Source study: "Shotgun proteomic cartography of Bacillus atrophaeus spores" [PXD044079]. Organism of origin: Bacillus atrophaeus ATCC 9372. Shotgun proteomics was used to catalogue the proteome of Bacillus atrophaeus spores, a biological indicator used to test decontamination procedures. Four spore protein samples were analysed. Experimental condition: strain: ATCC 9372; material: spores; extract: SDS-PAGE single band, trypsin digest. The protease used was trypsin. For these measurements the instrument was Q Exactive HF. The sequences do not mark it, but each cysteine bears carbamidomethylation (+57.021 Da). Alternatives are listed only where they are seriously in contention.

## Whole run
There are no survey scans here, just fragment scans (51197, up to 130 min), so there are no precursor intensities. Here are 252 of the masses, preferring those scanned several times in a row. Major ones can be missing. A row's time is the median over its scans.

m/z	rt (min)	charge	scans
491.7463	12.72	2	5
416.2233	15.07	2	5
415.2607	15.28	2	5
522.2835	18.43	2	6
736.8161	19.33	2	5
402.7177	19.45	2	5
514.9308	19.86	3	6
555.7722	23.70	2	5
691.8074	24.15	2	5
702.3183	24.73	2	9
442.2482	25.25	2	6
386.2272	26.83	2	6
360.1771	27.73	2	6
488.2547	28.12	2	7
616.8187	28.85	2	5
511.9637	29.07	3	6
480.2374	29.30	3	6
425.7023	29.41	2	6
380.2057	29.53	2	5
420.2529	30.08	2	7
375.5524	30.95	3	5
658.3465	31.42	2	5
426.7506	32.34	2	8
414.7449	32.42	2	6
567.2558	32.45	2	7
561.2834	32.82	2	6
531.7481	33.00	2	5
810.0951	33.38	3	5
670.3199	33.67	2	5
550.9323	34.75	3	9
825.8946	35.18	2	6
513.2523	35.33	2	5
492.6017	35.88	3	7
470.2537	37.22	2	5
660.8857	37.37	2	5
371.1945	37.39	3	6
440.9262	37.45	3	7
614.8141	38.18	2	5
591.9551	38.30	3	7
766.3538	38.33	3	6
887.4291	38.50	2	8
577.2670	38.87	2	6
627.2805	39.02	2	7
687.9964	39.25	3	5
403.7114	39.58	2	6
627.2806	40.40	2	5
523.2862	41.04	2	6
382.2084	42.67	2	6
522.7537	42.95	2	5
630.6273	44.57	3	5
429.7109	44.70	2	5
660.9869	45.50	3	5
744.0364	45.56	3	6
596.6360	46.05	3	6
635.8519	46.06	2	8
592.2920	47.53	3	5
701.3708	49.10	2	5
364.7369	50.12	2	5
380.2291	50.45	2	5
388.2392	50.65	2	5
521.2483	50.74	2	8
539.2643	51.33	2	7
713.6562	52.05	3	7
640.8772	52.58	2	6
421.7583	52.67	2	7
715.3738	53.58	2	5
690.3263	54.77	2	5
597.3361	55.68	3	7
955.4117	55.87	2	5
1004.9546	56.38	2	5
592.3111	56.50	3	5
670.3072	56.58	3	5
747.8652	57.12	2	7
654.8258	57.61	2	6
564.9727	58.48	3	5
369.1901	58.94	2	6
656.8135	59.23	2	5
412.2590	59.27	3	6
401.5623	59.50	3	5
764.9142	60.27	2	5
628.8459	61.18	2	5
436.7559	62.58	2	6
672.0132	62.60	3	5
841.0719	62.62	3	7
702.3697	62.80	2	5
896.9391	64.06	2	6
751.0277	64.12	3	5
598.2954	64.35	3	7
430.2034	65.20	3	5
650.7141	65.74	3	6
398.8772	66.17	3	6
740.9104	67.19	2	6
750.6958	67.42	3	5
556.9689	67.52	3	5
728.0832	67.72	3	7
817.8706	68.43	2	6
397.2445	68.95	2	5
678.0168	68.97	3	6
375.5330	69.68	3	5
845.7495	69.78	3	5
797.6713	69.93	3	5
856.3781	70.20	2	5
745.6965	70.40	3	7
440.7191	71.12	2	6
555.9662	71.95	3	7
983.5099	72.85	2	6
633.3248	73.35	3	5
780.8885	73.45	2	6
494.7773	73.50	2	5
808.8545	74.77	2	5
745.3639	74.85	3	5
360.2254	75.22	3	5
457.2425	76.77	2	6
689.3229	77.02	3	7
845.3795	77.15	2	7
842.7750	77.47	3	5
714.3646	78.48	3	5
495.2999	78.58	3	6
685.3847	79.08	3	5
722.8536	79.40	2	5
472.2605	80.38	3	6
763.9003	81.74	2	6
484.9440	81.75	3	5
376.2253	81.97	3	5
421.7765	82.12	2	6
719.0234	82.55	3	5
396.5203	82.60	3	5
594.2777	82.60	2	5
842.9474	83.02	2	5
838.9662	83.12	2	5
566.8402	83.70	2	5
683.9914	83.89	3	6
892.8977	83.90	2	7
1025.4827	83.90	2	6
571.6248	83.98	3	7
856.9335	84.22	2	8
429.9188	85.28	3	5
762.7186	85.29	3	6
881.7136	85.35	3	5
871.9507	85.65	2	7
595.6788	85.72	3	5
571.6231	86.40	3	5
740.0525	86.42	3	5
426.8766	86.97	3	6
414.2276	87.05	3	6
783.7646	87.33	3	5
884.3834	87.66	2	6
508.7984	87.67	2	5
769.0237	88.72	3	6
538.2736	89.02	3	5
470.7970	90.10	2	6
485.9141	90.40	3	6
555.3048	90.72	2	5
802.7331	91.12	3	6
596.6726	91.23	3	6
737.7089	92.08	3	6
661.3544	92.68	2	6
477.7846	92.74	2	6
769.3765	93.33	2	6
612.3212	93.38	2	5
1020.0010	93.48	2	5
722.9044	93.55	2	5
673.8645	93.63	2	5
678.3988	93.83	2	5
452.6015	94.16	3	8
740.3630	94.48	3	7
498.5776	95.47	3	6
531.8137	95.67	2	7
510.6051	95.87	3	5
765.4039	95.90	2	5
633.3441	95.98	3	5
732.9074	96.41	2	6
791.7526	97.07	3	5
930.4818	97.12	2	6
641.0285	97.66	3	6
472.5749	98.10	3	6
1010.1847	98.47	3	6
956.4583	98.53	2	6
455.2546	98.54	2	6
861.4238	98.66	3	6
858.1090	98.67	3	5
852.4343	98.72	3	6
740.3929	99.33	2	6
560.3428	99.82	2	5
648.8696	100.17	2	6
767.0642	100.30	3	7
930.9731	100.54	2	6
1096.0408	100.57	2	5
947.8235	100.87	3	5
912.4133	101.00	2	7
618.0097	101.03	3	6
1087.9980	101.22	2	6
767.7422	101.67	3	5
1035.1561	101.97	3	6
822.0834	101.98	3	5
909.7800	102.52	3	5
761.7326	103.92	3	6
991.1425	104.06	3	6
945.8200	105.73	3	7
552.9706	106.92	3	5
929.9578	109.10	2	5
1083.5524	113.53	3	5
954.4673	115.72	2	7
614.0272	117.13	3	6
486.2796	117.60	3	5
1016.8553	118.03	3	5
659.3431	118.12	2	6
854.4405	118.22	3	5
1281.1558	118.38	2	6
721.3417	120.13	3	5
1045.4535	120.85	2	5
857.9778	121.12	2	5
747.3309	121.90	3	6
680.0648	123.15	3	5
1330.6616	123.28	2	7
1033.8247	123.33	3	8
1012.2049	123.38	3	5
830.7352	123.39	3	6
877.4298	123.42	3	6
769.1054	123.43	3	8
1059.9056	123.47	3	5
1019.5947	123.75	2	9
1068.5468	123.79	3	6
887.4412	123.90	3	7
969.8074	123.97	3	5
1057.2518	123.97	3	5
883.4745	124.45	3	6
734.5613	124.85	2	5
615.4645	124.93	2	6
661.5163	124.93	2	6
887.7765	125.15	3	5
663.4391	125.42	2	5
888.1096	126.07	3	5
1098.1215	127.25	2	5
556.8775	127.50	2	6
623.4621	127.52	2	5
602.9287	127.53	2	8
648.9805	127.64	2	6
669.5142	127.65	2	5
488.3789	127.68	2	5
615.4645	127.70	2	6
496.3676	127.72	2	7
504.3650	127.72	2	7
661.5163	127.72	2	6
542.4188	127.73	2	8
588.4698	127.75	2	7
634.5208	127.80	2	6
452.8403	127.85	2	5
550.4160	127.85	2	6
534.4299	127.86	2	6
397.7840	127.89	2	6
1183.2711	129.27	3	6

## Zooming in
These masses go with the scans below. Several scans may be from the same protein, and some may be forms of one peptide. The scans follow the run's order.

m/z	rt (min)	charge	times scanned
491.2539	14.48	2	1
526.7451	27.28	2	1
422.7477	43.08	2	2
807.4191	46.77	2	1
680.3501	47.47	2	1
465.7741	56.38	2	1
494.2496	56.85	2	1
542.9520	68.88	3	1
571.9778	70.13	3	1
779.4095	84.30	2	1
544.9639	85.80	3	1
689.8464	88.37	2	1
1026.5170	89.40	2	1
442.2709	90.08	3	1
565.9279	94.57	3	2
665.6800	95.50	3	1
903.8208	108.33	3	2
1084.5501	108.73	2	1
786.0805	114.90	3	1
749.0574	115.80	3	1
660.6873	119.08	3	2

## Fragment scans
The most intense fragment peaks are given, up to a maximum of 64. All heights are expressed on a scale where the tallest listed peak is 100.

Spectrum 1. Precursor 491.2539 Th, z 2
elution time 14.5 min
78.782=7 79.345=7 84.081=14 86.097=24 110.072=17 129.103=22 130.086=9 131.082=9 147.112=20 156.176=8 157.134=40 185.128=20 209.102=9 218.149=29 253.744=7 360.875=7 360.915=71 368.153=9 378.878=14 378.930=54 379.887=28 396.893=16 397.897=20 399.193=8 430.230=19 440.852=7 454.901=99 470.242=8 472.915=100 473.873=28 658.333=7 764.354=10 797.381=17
Marked peaks: immonium K-NH3 84.08 | immonium L/I 86.10 | immonium H 110.07 | y1-H2O 129.10 | y1-NH3 130.09 | y1 147.11 | a2 157.13 | b2 185.13 | y2 218.15 | internal-TEH 368.15 | y7^2 399.19 | y4 430.23 | b7 764.35 | y7 797.38
Proposed peptide: ALTEHPDAK (99%)
Source protein: Arginine decarboxylase (BATR1942_05090, A0ABM5LW50)

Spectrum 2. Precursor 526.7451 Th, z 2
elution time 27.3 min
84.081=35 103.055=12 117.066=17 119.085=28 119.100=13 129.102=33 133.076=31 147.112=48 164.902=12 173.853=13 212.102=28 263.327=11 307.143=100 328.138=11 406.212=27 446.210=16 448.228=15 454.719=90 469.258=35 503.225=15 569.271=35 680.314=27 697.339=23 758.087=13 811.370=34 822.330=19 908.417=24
Marked peaks: immonium K-NH3 84.08 | a2 117.07 | y1-H2O 129.10 | y1 147.11 | internal-PN 212.10 | y2 307.14 | y3 406.21 | y7-NH3^2 446.21 | y7^2 454.72 | internal-PNQY 503.23 | y4 569.27 | y5-NH3 680.31 | y5 697.34 | y6 811.37 | y7 908.42
Proposed peptide: SGPNQYVCK (99%)
Source protein: Alcohol dehydrogenase iron-type/glycerol dehydrogenase GldA domain-containing protein (BATR1942_19750, A0ABM5M439)

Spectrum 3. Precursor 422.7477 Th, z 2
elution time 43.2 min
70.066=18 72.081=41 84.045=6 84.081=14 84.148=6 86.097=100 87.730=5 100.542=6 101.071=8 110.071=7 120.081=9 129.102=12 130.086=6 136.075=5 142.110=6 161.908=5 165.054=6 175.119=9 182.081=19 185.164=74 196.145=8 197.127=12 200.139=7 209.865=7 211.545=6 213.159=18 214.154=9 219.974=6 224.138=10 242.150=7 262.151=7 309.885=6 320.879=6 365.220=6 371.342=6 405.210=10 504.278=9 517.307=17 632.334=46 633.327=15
Marked peaks: immonium V 72.08 | immonium E-H2O 84.05 | immonium L/I 86.10 | immonium Q 101.07 | y1 175.12 | a2 185.16 | b2 213.16 | internal-LQ-CO 214.15 | internal-LQ 242.15 | y2 262.15 | y4 504.28 | y5 632.33
Proposed peptide: VLQLESR (70%); else something unlisted (30%)
Source protein: DUF1828 domain-containing protein (BATR1942_03585, A0ABM5LV05), if the peptide is right

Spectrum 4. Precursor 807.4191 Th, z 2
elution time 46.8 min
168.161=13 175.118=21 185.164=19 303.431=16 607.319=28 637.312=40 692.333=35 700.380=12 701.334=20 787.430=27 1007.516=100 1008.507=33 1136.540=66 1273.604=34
Marked peaks: y1 175.12 | a2 185.16 | b5 607.32 | y11^2 637.31 | y12-H2O^2 692.33 | y12^2 701.33 | y7 787.43 | y9 1007.52 | y10 1136.54 | y11 1273.60
Proposed peptide: VIQHEGYSSPEVIR (90%)
Source protein: Alcohol dehydrogenase iron-type/glycerol dehydrogenase GldA domain-containing protein (BATR1942_19750, A0ABM5M439)

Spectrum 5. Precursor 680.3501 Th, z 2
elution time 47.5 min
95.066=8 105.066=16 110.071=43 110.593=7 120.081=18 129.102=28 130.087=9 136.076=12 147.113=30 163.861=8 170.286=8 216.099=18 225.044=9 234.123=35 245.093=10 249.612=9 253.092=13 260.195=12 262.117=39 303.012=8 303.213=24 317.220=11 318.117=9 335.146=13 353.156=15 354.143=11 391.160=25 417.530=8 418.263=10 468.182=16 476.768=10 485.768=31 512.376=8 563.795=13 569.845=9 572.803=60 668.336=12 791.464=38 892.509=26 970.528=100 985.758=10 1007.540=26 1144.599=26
Marked peaks: immonium H 110.07 | y1-H2O 129.10 | y1-NH3 130.09 | immonium Y 136.08 | y1 147.11 | b2 216.10 | internal-HD 253.09 | y2 260.20 | y3 317.22 | b3-H2O 335.15 | b3 353.16 | y4 418.26 | b4 468.18 | y10-H2O^2 563.80 | y10^2 572.80 | y7 791.46 | y8 892.51 | y9 1007.54 | y10 1144.60
Proposed peptide: SQHDTPLYTGLK (99%)
Source protein: Arginine decarboxylase (BATR1942_05090, A0ABM5LW50)

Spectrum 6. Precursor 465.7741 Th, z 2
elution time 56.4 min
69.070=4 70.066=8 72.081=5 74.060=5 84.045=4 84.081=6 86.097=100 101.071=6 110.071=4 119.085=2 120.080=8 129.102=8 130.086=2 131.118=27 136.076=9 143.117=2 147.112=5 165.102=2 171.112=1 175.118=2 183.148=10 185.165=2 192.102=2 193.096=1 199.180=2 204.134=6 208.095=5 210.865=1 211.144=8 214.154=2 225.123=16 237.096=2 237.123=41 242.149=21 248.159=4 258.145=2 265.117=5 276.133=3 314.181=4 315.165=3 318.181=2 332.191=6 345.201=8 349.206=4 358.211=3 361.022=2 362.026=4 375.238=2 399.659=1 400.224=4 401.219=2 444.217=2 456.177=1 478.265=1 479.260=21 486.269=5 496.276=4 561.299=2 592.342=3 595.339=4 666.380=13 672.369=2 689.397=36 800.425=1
Marked peaks: immonium P 70.07 | immonium Q-NH3 84.05 | immonium K-NH3 84.08 | immonium L/I 86.10 | immonium Q 101.07 | immonium F 120.08 | y1-H2O 129.10 | y1-NH3 130.09 | y1 147.11 | internal-PI-CO 183.15 | y2 204.13 | internal-PI 211.14 | a2 214.15 | b2-NH3 225.12 | b2 242.15 | internal-FQ 276.13 | y3-H2O 314.18 | y3-NH3 315.17 | y3 332.19 | y6^2 345.20 | internal-PIF 358.21 | y4 479.26 | internal-QPIF 486.27 | y5 592.34 | y6-NH3 672.37 | y6 689.40 | y7-NH3 800.43
Proposed peptide: IQPIFQGK (99%)
Source protein: Ornithine carbamoyltransferase, catabolic (arcB, A0ABM5LUQ2)
Probably mixed in: TYAVFTTK, 2+, precursor 465.75. Ions: y2 248.16 | b2 265.12 | y3 349.21 | y4 496.28 | y5 595.34 | y6 666.38

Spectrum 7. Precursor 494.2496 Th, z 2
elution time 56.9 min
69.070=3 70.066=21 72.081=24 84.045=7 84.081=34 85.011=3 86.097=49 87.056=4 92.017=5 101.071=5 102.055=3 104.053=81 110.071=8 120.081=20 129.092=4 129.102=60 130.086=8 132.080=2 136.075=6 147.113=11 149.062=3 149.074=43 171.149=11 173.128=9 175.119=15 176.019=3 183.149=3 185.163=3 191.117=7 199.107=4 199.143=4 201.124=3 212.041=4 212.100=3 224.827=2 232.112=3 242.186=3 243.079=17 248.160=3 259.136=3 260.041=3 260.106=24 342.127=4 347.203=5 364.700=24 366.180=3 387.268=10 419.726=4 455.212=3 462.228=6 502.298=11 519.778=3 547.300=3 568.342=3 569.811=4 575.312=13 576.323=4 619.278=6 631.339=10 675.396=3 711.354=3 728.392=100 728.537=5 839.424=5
Marked peaks: immonium P 70.07 | immonium V 72.08 | immonium E-H2O 84.05 | immonium L/I 86.10 | immonium Q 101.07 | immonium E 102.06 | immonium M 104.05 | y1 175.12 | a2 232.11 | b2-NH3 243.08 | b2 260.11 | internal-PED 342.13 | y6^2 364.70 | y3 387.27 | y7-H2O^2 419.73 | internal-PEDI 455.21 | y4 502.30 | y5 631.34 | y6 728.39 | y7-NH3 839.42
Proposed peptide: MQPEDIVR (99%)
Source protein: Alcohol dehydrogenase iron-type/glycerol dehydrogenase GldA domain-containing protein (BATR1942_19750, A0ABM5M439)

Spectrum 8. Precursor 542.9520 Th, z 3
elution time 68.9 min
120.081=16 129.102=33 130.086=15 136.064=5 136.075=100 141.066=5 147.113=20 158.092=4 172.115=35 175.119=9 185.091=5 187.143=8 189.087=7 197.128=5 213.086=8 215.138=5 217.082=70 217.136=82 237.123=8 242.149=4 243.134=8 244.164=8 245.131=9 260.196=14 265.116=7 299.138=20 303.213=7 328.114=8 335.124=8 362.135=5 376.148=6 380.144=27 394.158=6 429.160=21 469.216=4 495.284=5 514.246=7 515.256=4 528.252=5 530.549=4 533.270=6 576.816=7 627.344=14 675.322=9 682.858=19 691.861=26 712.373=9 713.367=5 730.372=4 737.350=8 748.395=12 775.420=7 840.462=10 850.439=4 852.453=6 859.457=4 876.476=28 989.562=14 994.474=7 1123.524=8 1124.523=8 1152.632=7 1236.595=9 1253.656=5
Marked peaks: y1-H2O 129.10 | y1-NH3 130.09 | immonium Y 136.08 | y1 147.11 | internal-IT-CO 187.14 | internal-IT-H2O 197.13 | internal-IT 215.14 | a2 217.14 | internal-TY-CO 237.12 | internal-IE 243.13 | b2 245.13 | y2 260.20 | internal-TY 265.12 | internal-ETY-H2O 376.15 | internal-ETY 394.16 | y8^2 495.28 | y9^2 576.82 | y10^2 627.34 | b11-H2O^2 675.32 | y11-H2O^2 682.86 | y11^2 691.86 | y12^2 748.40 | y7-NH3 859.46 | y7 876.48 | y8 989.56 | y9 1152.63
Proposed peptide: MIETYITTREELK (99%)
Source protein: Probable GTP-binding protein EngB (engB, A0ABM5LZG4)

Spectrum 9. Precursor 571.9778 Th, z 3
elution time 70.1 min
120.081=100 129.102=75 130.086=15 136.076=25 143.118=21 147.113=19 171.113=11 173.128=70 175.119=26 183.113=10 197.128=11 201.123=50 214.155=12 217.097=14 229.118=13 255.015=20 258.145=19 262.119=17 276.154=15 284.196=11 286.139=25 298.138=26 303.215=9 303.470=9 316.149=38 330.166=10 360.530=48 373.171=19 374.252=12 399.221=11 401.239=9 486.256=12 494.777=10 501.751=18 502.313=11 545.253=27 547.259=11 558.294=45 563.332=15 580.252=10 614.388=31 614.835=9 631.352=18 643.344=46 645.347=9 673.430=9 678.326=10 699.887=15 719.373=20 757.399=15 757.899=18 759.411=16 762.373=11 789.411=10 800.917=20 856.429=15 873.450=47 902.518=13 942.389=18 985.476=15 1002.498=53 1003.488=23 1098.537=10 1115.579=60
Marked peaks: internal-LG-CO 143.12 | internal-LG 171.11 | a2 173.13 | y1 175.12 | b2-H2O 183.11 | b2 201.12 | internal-DL 229.12 | internal-LGI 284.20 | internal-DLG 286.14 | b3-H2O 298.14 | y2 303.22 | b3 316.15 | internal-SDLG 373.17 | y3 374.25 | internal-DLGI 399.22 | b5 486.26 | y8^2 501.75 | y4 502.31 | y9^2 558.29 | y10^2 614.84 | y5 631.35 | y11^2 643.34 | y12^2 699.89 | y13^2 757.40 | y13^2 iso1 757.90 | y6 759.41 | y14^2 800.92 | y7-NH3 856.43 | y7 873.45 | y8-NH3 985.48 | y8 1002.50 | y9 1115.58
Proposed peptide: LSDLGILENQEQAKR (99%)
Source protein: Alcohol dehydrogenase iron-type/glycerol dehydrogenase GldA domain-containing protein (BATR1942_19750, A0ABM5M439)

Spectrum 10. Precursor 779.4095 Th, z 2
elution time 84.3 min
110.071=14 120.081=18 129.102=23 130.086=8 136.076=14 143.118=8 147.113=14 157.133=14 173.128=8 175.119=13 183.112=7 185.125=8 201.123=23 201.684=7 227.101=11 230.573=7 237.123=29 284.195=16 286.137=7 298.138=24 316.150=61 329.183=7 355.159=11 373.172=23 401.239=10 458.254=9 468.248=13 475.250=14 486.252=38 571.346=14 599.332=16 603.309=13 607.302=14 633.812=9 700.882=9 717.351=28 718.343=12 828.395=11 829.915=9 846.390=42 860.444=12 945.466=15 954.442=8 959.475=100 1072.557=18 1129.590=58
Compared with scan 9, the neutral mass is about 156.11 Da lighter. The peaks in common include scan 9's b2, b3 and b5. Shifted by that mass: scan 9's y2 to 147.11 (y1 here), y5 to 475.25 (y4 here), y6 to 603.31 (y5 here), y7 to 717.35 (y6 here), y8 to 846.39 (y7 here).
Marked peaks: y1-H2O 129.10 | y1-NH3 130.09 | y1 147.11 | a2 173.13 | b2-H2O 183.11 | b2 201.12 | internal-LGI 284.20 | internal-DLG 286.14 | b3-H2O 298.14 | b3 316.15 | y3-NH3 329.18 | internal-SDLG 373.17 | b5-H2O 468.25 | y4 475.25 | b5 486.25 | a6 571.35 | b6 599.33 | y5 603.31 | y6 717.35 | y7 846.39 | y8 959.48 | y9 1072.56 | y10 1129.59
Proposed peptide: LSDLGILENQEQAK (99%)
Source protein: Alcohol dehydrogenase iron-type/glycerol dehydrogenase GldA domain-containing protein (BATR1942_19750, A0ABM5M439)

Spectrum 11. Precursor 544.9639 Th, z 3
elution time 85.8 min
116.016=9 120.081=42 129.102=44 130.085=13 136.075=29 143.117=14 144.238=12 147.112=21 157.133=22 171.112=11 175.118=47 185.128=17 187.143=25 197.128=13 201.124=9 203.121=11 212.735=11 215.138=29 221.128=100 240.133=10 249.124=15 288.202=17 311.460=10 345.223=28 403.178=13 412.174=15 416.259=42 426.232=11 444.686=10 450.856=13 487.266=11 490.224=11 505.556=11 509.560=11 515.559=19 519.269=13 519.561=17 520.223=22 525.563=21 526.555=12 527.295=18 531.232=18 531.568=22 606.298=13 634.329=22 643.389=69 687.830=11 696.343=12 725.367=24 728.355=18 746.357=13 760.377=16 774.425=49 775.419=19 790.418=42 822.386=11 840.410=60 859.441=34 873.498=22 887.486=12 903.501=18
Marked peaks: y1 175.12 | y2 288.20 | y3 345.22 | internal-DSLS 403.18 | y4 416.26 | y5-NH3 527.30 | y6 643.39 | b7-H2O 728.36 | b7 746.36 | y7 774.43 | b8 859.44
Proposed peptide: NTKDSLSLMVQAGLR (99%)
Source protein: Alcohol dehydrogenase iron-type/glycerol dehydrogenase GldA domain-containing protein (BATR1942_19750, A0ABM5M439)

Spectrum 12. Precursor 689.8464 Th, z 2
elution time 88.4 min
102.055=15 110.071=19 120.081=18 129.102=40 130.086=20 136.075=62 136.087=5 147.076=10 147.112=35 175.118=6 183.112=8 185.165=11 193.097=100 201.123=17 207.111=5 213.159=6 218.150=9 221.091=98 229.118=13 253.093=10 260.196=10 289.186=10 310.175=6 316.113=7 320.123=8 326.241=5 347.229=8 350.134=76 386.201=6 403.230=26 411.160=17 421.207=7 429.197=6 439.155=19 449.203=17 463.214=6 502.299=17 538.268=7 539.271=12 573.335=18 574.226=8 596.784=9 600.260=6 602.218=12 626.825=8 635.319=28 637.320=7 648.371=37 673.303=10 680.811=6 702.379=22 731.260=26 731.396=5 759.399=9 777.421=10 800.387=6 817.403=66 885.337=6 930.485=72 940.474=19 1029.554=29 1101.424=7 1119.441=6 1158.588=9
Marked peaks: immonium E 102.06 | y1-H2O 129.10 | y1-NH3 130.09 | immonium Y 136.08 | y1 147.11 | internal-VL-CO 185.17 | a2 193.10 | y2-NH3 201.12 | internal-VL 213.16 | y2 218.15 | b2 221.09 | internal-EV 229.12 | y3 289.19 | internal-DEA 316.11 | b3 350.13 | y4-NH3 386.20 | y4 403.23 | a4 421.21 | internal-LDEA 429.20 | b4 449.20 | y5 502.30 | y6 573.34 | y7 702.38 | y8 817.40 | y9 930.49 | y10 1029.55 | y11 1158.59
Proposed peptide: GYEVLDEAVNAAK (99%)
Source protein: Ornithine carbamoyltransferase, catabolic (arcB, A0ABM5LUQ2)

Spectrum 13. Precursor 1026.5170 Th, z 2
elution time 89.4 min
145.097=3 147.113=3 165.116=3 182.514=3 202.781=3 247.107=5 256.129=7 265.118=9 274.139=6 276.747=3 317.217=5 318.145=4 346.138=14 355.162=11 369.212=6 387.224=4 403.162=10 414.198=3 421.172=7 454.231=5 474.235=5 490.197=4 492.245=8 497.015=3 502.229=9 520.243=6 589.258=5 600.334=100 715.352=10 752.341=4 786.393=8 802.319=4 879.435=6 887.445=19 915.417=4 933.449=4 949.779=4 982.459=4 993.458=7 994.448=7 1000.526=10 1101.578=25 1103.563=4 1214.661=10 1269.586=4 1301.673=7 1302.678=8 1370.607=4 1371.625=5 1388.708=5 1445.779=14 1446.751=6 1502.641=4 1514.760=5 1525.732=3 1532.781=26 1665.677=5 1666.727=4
Marked peaks: y1 147.11 | a2 265.12 | y3 317.22 | b3-H2O 346.14 | internal-PGEA 355.16 | internal-TLTA 387.22 | b4-H2O 403.16 | b4 421.17 | internal-PGEAV 454.23 | a5 492.25 | b5-H2O 502.23 | b5 520.24 | b6-H2O 589.26 | y6 600.33 | y7 715.35 | y8 786.39 | y9 887.45 | b10-H2O 933.45 | y10 1000.53 | y11 1101.58 | y12 1214.66 | y13 1301.67 | y13 iso1 1302.68 | y14 1388.71 | y16-H2O 1514.76 | y16 1532.78
Proposed peptide: EYAGVSGSSITLTADPGEAVK (90%)
Source protein: Ornithine carbamoyltransferase, catabolic (arcB, A0ABM5LUQ2)

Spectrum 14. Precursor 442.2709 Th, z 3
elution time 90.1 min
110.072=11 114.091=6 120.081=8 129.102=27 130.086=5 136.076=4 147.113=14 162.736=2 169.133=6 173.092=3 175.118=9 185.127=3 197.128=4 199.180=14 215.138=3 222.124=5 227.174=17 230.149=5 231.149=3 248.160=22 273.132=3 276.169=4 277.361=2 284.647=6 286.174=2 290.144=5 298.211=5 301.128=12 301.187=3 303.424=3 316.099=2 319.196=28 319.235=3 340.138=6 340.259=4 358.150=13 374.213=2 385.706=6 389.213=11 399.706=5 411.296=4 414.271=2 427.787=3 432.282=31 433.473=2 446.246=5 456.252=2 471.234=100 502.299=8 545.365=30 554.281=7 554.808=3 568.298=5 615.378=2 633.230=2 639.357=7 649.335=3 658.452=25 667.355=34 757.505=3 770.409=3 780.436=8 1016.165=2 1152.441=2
Marked peaks: immonium H 110.07 | y1-H2O 129.10 | y1-NH3 130.09 | immonium Y 136.08 | y1 147.11 | internal-PV-CO 169.13 | internal-AT 173.09 | internal-IA 185.13 | internal-PV 197.13 | internal-II-CO 199.18 | internal-II 227.17 | y2-H2O 230.15 | y2 248.16 | a2 273.13 | b5^2 284.65 | internal-IAT 286.17 | internal-IIA 298.21 | b2 301.13 | y3-H2O 301.19 | y3 319.20 | b3-H2O 340.14 | internal-III 340.26 | b3 358.15 | internal-IIIA 411.30 | y4-H2O 414.27 | y8^2 427.79 | y4 432.28 | b4 471.23 | y5 545.37 | a6 639.36 | y6 658.45 | b6 667.36 | b7 780.44
Proposed peptide: HYGIPVIIIATK (99%)
Source protein: Probable GTP-binding protein EngB (engB, A0ABM5LZG4)

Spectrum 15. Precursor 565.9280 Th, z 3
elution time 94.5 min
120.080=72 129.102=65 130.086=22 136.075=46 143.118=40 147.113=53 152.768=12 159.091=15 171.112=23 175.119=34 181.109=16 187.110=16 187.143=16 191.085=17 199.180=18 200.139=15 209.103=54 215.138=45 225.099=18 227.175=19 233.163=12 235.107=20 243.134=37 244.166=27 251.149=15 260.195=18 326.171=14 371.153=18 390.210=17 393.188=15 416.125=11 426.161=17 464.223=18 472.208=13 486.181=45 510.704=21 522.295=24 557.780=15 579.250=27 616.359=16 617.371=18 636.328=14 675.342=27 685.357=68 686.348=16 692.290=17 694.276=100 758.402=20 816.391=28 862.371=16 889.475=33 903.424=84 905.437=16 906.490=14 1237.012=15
Marked peaks: immonium F 120.08 | y1-H2O 129.10 | y1-NH3 130.09 | immonium Y 136.08 | y1 147.11 | a2 181.11 | b2 209.10 | y2 260.20 | internal-PSAD 371.15 | b4 393.19 | b5 464.22 | internal-PSADD 486.18 | y4 522.30 | b6 579.25 | y5 685.36 | b7 694.28 | y6 816.39 | b9-H2O 862.37 | y7 903.42
Proposed peptide: HAPSADDVSMYDFLK (99%)
Source protein: Probable GTP-binding protein EngB (engB, A0ABM5LZG4)

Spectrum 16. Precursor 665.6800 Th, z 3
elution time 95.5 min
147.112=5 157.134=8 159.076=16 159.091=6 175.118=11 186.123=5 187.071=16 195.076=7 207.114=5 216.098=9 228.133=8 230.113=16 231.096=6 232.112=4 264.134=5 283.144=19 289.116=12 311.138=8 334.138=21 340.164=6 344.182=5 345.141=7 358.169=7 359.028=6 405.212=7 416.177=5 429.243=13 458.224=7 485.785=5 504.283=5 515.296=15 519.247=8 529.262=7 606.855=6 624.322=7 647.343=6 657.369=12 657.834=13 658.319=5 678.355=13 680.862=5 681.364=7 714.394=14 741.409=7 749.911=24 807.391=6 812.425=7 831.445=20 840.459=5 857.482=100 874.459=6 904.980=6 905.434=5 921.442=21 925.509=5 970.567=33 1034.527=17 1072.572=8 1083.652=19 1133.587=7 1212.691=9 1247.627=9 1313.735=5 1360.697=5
Marked peaks: a2 159.08 | y1 175.12 | b2 187.07 | internal-NT 216.10 | internal-TE 231.10 | internal-FY-CO 283.14 | internal-FY 311.14 | b3 334.14 | internal-TEI 344.18 | internal-NTE 345.14 | internal-ANTE 416.18 | y8^2 429.24 | internal-NTEI 458.22 | y9^2 485.79 | y5 519.25 | y11^2 606.86 | y6 647.34 | y12^2 657.37 | y13^2 714.39 | y14-NH3^2 741.41 | y14^2 749.91 | y15^2 831.45 | y8-NH3 840.46 | y8 857.48 | y16^2 904.98 | y9 970.57 | y10 1083.65 | y11 1212.69 | y12 1313.74
Proposed peptide: DAFYANTEIIPLKESAGR (99%)
Source protein: Arginine decarboxylase (BATR1942_05090, A0ABM5LW50)

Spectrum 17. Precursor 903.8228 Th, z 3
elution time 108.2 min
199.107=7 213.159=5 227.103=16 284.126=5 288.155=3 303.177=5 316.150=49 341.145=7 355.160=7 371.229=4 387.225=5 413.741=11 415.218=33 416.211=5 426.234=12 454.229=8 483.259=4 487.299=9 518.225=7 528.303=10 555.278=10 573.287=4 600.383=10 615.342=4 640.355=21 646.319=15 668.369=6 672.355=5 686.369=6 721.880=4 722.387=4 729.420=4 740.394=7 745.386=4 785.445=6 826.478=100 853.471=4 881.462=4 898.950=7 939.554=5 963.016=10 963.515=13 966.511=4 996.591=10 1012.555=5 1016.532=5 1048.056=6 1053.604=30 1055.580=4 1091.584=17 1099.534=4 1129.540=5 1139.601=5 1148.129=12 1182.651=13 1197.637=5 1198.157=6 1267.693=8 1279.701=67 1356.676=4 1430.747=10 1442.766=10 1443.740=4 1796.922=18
Marked peaks: internal-PE-CO 199.11 | internal-IV 213.16 | internal-PE 227.10 | internal-PEG 284.13 | a3 288.16 | y3 303.18 | b3 316.15 | internal-PEGG 341.15 | internal-PEQ 355.16 | internal-VISA 371.23 | a4 387.23 | y8^2 413.74 | b4 415.22 | internal-PEGGL 454.23 | internal-KPEQ 483.26 | y5 487.30 | internal-PEQY 518.23 | b5 528.30 | y6 600.38 | b6 615.34 | y13^2 640.36 | b7-H2O 668.37 | b7 686.37 | y14^2 721.88 | y14^2 iso1 722.39 | y7 729.42 | b8 785.45 | y8 826.48 | y17^2 898.95 | y9 939.55 | y18^2 963.02 | y18^2 iso1 963.52 | y10 996.59 | y19^2 1012.56 | y20^2 1048.06 | y11 1053.60 | y21^2 1091.58 | y22-NH3^2 1139.60 | y22^2 1148.13 | y12 1182.65 | y23^2 1197.64 | b12 1267.69 | y13 1279.70 | b13 1430.75 | y14 1442.77 | y17 1796.92
Proposed peptide: SDIVISAVKPEQYPEGGLPEIALAGR (99%)
Source protein: Probable GTP-binding protein EngB (engB, A0ABM5LZG4)

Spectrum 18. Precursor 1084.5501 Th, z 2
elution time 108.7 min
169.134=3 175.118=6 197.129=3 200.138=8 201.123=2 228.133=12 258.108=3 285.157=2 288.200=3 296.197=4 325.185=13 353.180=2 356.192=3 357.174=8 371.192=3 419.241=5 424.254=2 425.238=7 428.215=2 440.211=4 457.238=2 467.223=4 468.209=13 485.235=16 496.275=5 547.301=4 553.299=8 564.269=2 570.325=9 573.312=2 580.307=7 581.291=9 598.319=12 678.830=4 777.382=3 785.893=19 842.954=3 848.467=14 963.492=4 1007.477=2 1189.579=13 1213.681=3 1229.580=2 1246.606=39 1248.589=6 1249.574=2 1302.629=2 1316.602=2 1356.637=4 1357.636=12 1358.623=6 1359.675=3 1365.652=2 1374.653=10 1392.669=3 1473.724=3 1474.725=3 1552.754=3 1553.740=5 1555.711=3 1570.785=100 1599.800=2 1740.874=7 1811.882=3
Marked peaks: internal-PV-CO 169.13 | y1 175.12 | internal-PV 197.13 | a2 200.14 | b2 228.13 | internal-EAG 258.11 | internal-VQG 285.16 | y2 288.20 | internal-PVQ 325.19 | b3 357.17 | internal-LEAG 371.19 | y3 419.24 | b4 428.22 | a5 457.24 | b5-H2O 467.22 | b5-NH3 468.21 | b5 485.24 | y4 547.30 | a6 570.33 | b6-H2O 580.31 | b6-NH3 581.29 | b6 598.32 | y12-H2O^2 678.83 | y14-NH3^2 777.38 | y14^2 785.89 | y7 848.47 | y8 963.49 | y10 1189.58 | y11-NH3 1229.58 | y11 1246.61 | b13-H2O 1302.63 | y12-H2O 1356.64 | y12-NH3 1357.64 | y12 1374.65 | y13 1473.72 | y13 iso1 1474.73 | y14-H2O 1552.75 | y14-NH3 1553.74 | y14 1570.79 | y16 1740.87
Proposed peptide: NLEAGLPVQGPEDSTLQMIR (99%)
Source protein: Arginine decarboxylase (BATR1942_05090, A0ABM5LW50)

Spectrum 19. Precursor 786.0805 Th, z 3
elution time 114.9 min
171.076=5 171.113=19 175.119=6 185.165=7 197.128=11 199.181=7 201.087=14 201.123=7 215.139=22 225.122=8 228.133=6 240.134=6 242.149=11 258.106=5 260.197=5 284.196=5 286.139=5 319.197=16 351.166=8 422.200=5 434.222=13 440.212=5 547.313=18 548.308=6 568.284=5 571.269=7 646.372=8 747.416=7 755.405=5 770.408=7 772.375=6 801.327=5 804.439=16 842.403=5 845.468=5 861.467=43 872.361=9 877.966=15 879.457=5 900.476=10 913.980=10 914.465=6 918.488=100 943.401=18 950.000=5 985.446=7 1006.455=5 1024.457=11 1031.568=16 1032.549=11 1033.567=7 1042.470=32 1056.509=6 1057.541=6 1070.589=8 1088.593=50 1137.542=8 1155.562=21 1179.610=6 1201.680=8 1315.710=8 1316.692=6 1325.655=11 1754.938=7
Marked peaks: b2 171.11 | internal-AE 201.09 | y2-NH3 201.12 | internal-GIG 228.13 | b3 242.15 | internal-EAG 258.11 | internal-LIG 284.20 | internal-ADV 286.14 | y3 319.20 | y4 434.22 | y5 547.31 | b6 571.27 | y6 646.37 | y7 747.42 | y8 804.44 | y9 861.47 | y10-H2O 900.48 | y10 918.49 | b10 943.40 | b11-H2O 1024.46 | y11 1031.57 | b11 1042.47 | y12-H2O 1070.59 | y12 1088.59 | b12-H2O 1137.54 | b12 1155.56 | y13 1201.68 | b14 1325.66
Proposed peptide: GIAEEAGEADVLIGIGGGTVLDTAK (99%)
Source protein: Alcohol dehydrogenase iron-type/glycerol dehydrogenase GldA domain-containing protein (BATR1942_19750, A0ABM5M439)

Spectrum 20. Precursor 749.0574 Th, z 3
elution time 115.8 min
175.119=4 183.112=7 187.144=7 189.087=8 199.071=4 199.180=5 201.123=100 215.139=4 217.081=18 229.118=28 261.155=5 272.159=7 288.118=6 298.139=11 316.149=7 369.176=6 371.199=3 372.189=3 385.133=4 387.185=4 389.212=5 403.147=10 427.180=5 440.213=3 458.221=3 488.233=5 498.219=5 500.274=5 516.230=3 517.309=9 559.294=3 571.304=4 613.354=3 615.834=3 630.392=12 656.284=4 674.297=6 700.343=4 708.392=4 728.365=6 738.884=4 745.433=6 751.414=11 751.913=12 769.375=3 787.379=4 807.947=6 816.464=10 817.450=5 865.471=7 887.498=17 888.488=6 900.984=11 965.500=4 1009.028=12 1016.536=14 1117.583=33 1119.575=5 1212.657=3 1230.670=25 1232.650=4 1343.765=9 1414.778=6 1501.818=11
Marked peaks: internal-LT-CO 187.14 | internal-SE-CO 189.09 | internal-SE-H2O 199.07 | a2 201.12 | internal-LT 215.14 | internal-SE 217.08 | b2 229.12 | y2 261.16 | internal-ISA 272.16 | internal-SEA 288.12 | b3-H2O 298.14 | b3 316.15 | y3-NH3 372.19 | internal-ADIS 387.19 | y3 389.21 | internal-SEAD 403.15 | b4-H2O 427.18 | a5 488.23 | b5-H2O 498.22 | y4-NH3 500.27 | b5 516.23 | y4 517.31 | y10^2 559.29 | y11^2 615.83 | y5 630.39 | y6 745.43 | y14^2 751.41 | y14^2 iso1 751.91 | y15^2 807.95 | y7 816.46 | y16^2 865.47 | y8 887.50 | y17^2 900.98 | y18^2 965.50 | y19^2 1009.03 | y9 1016.54 | y10 1117.58 | y11-H2O 1212.66 | y11 1230.67 | y12 1343.77 | y13 1414.78 | y14 1501.82
Proposed peptide: DLSEADISALLTEAADLKQNK (99%)
Source protein: Ornithine carbamoyltransferase, catabolic (arcB, A0ABM5LUQ2)

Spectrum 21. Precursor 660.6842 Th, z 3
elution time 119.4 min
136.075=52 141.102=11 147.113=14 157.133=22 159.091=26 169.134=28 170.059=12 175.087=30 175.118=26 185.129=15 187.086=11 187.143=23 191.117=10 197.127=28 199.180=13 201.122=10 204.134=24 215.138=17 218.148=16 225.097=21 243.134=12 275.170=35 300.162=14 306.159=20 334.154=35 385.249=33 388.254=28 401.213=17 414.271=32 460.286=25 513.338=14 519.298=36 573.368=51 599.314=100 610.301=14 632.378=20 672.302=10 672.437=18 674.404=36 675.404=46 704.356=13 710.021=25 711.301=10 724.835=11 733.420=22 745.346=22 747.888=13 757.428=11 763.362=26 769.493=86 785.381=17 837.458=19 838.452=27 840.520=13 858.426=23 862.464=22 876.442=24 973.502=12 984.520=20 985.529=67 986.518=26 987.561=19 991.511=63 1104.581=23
Marked peaks: immonium Y 136.08 | y1 147.11 | a2 157.13 | b2 185.13 | y2 204.13 | y3 275.17 | y4 388.25 | y5 519.30 | y6 632.38 | y7 733.42 | b7-H2O 745.35 | b7 763.36 | b8-H2O 858.43 | y8 862.46 | b8 876.44 | y9-H2O 973.50 | y9 991.51 | y10 1104.58
Proposed peptide: LATEGYQLIEETIMLAGK (99%)
Source protein: Arginine decarboxylase (BATR1942_05090, A0ABM5LW50)

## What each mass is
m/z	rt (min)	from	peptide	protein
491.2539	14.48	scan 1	ALTEHPDAK	Arginine decarboxylase (A0ABM5LW50)
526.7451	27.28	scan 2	SGPNQYVCK	Alcohol dehydrogenase iron-type/glycerol dehydrogenase GldA domain-containing protein (A0ABM5M439)
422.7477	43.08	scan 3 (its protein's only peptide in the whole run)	VLQLESR (uncertain)	DUF1828 domain-containing protein (A0ABM5LV05), if the peptide is right (rests on one peptide)
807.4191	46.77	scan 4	VIQHEGYSSPEVIR	Alcohol dehydrogenase iron-type/glycerol dehydrogenase GldA domain-containing protein (A0ABM5M439)
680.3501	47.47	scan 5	SQHDTPLYTGLK	Arginine decarboxylase (A0ABM5LW50)
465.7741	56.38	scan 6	IQPIFQGK	arcB
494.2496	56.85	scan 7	MQPEDIVR	Alcohol dehydrogenase iron-type/glycerol dehydrogenase GldA domain-containing protein (A0ABM5M439)
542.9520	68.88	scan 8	MIETYITTREELK	engB
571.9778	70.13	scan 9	LSDLGILENQEQAKR	Alcohol dehydrogenase iron-type/glycerol dehydrogenase GldA domain-containing protein (A0ABM5M439)
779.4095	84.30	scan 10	LSDLGILENQEQAK	Alcohol dehydrogenase iron-type/glycerol dehydrogenase GldA domain-containing protein (A0ABM5M439)
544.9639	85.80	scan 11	NTKDSLSLMVQAGLR	Alcohol dehydrogenase iron-type/glycerol dehydrogenase GldA domain-containing protein (A0ABM5M439)
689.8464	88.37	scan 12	GYEVLDEAVNAAK	arcB
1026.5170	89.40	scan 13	EYAGVSGSSITLTADPGEAVK	arcB
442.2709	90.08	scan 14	HYGIPVIIIATK	engB
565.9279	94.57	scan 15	HAPSADDVSMYDFLK	engB
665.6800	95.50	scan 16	DAFYANTEIIPLKESAGR	Arginine decarboxylase (A0ABM5LW50)
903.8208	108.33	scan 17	SDIVISAVKPEQYPEGGLPEIALAGR	engB
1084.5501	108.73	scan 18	NLEAGLPVQGPEDSTLQMIR	Arginine decarboxylase (A0ABM5LW50)
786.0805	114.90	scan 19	GIAEEAGEADVLIGIGGGTVLDTAK	Alcohol dehydrogenase iron-type/glycerol dehydrogenase GldA domain-containing protein (A0ABM5M439)
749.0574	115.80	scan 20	DLSEADISALLTEAADLKQNK	arcB
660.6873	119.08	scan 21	LATEGYQLIEETIMLAGK	Arginine decarboxylase (A0ABM5LW50)

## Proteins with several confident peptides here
- Scans 1, 5, 16, 18 and 21: 5 peptides of Arginine decarboxylase (BATR1942_05090, A0ABM5LW50). These scans cover residues 2-13, 154-162, 276-293, 412-429 and 462-481 of its 490 residues.
- Scans 2, 4, 7, 9, 10, 11 and 19: 7 peptides of Alcohol dehydrogenase iron-type/glycerol dehydrogenase GldA domain-containing protein (BATR1942_19750, A0ABM5M439). These scans cover residues 1-17, 58-96, 180-194 and 305-319 of its 351 residues.
- Scans 6, 12, 13 and 20: 4 peptides of Ornithine carbamoyltransferase, catabolic (arcB, A0ABM5LUQ2). These scans cover residues 23-51 and 193-226 of its 317 residues.
- Scans 8, 14, 15 and 17: 4 peptides of Probable GTP-binding protein EngB (engB, A0ABM5LZG4). These scans cover residues 6-31, 95-107 and 117-143 of its 195 residues.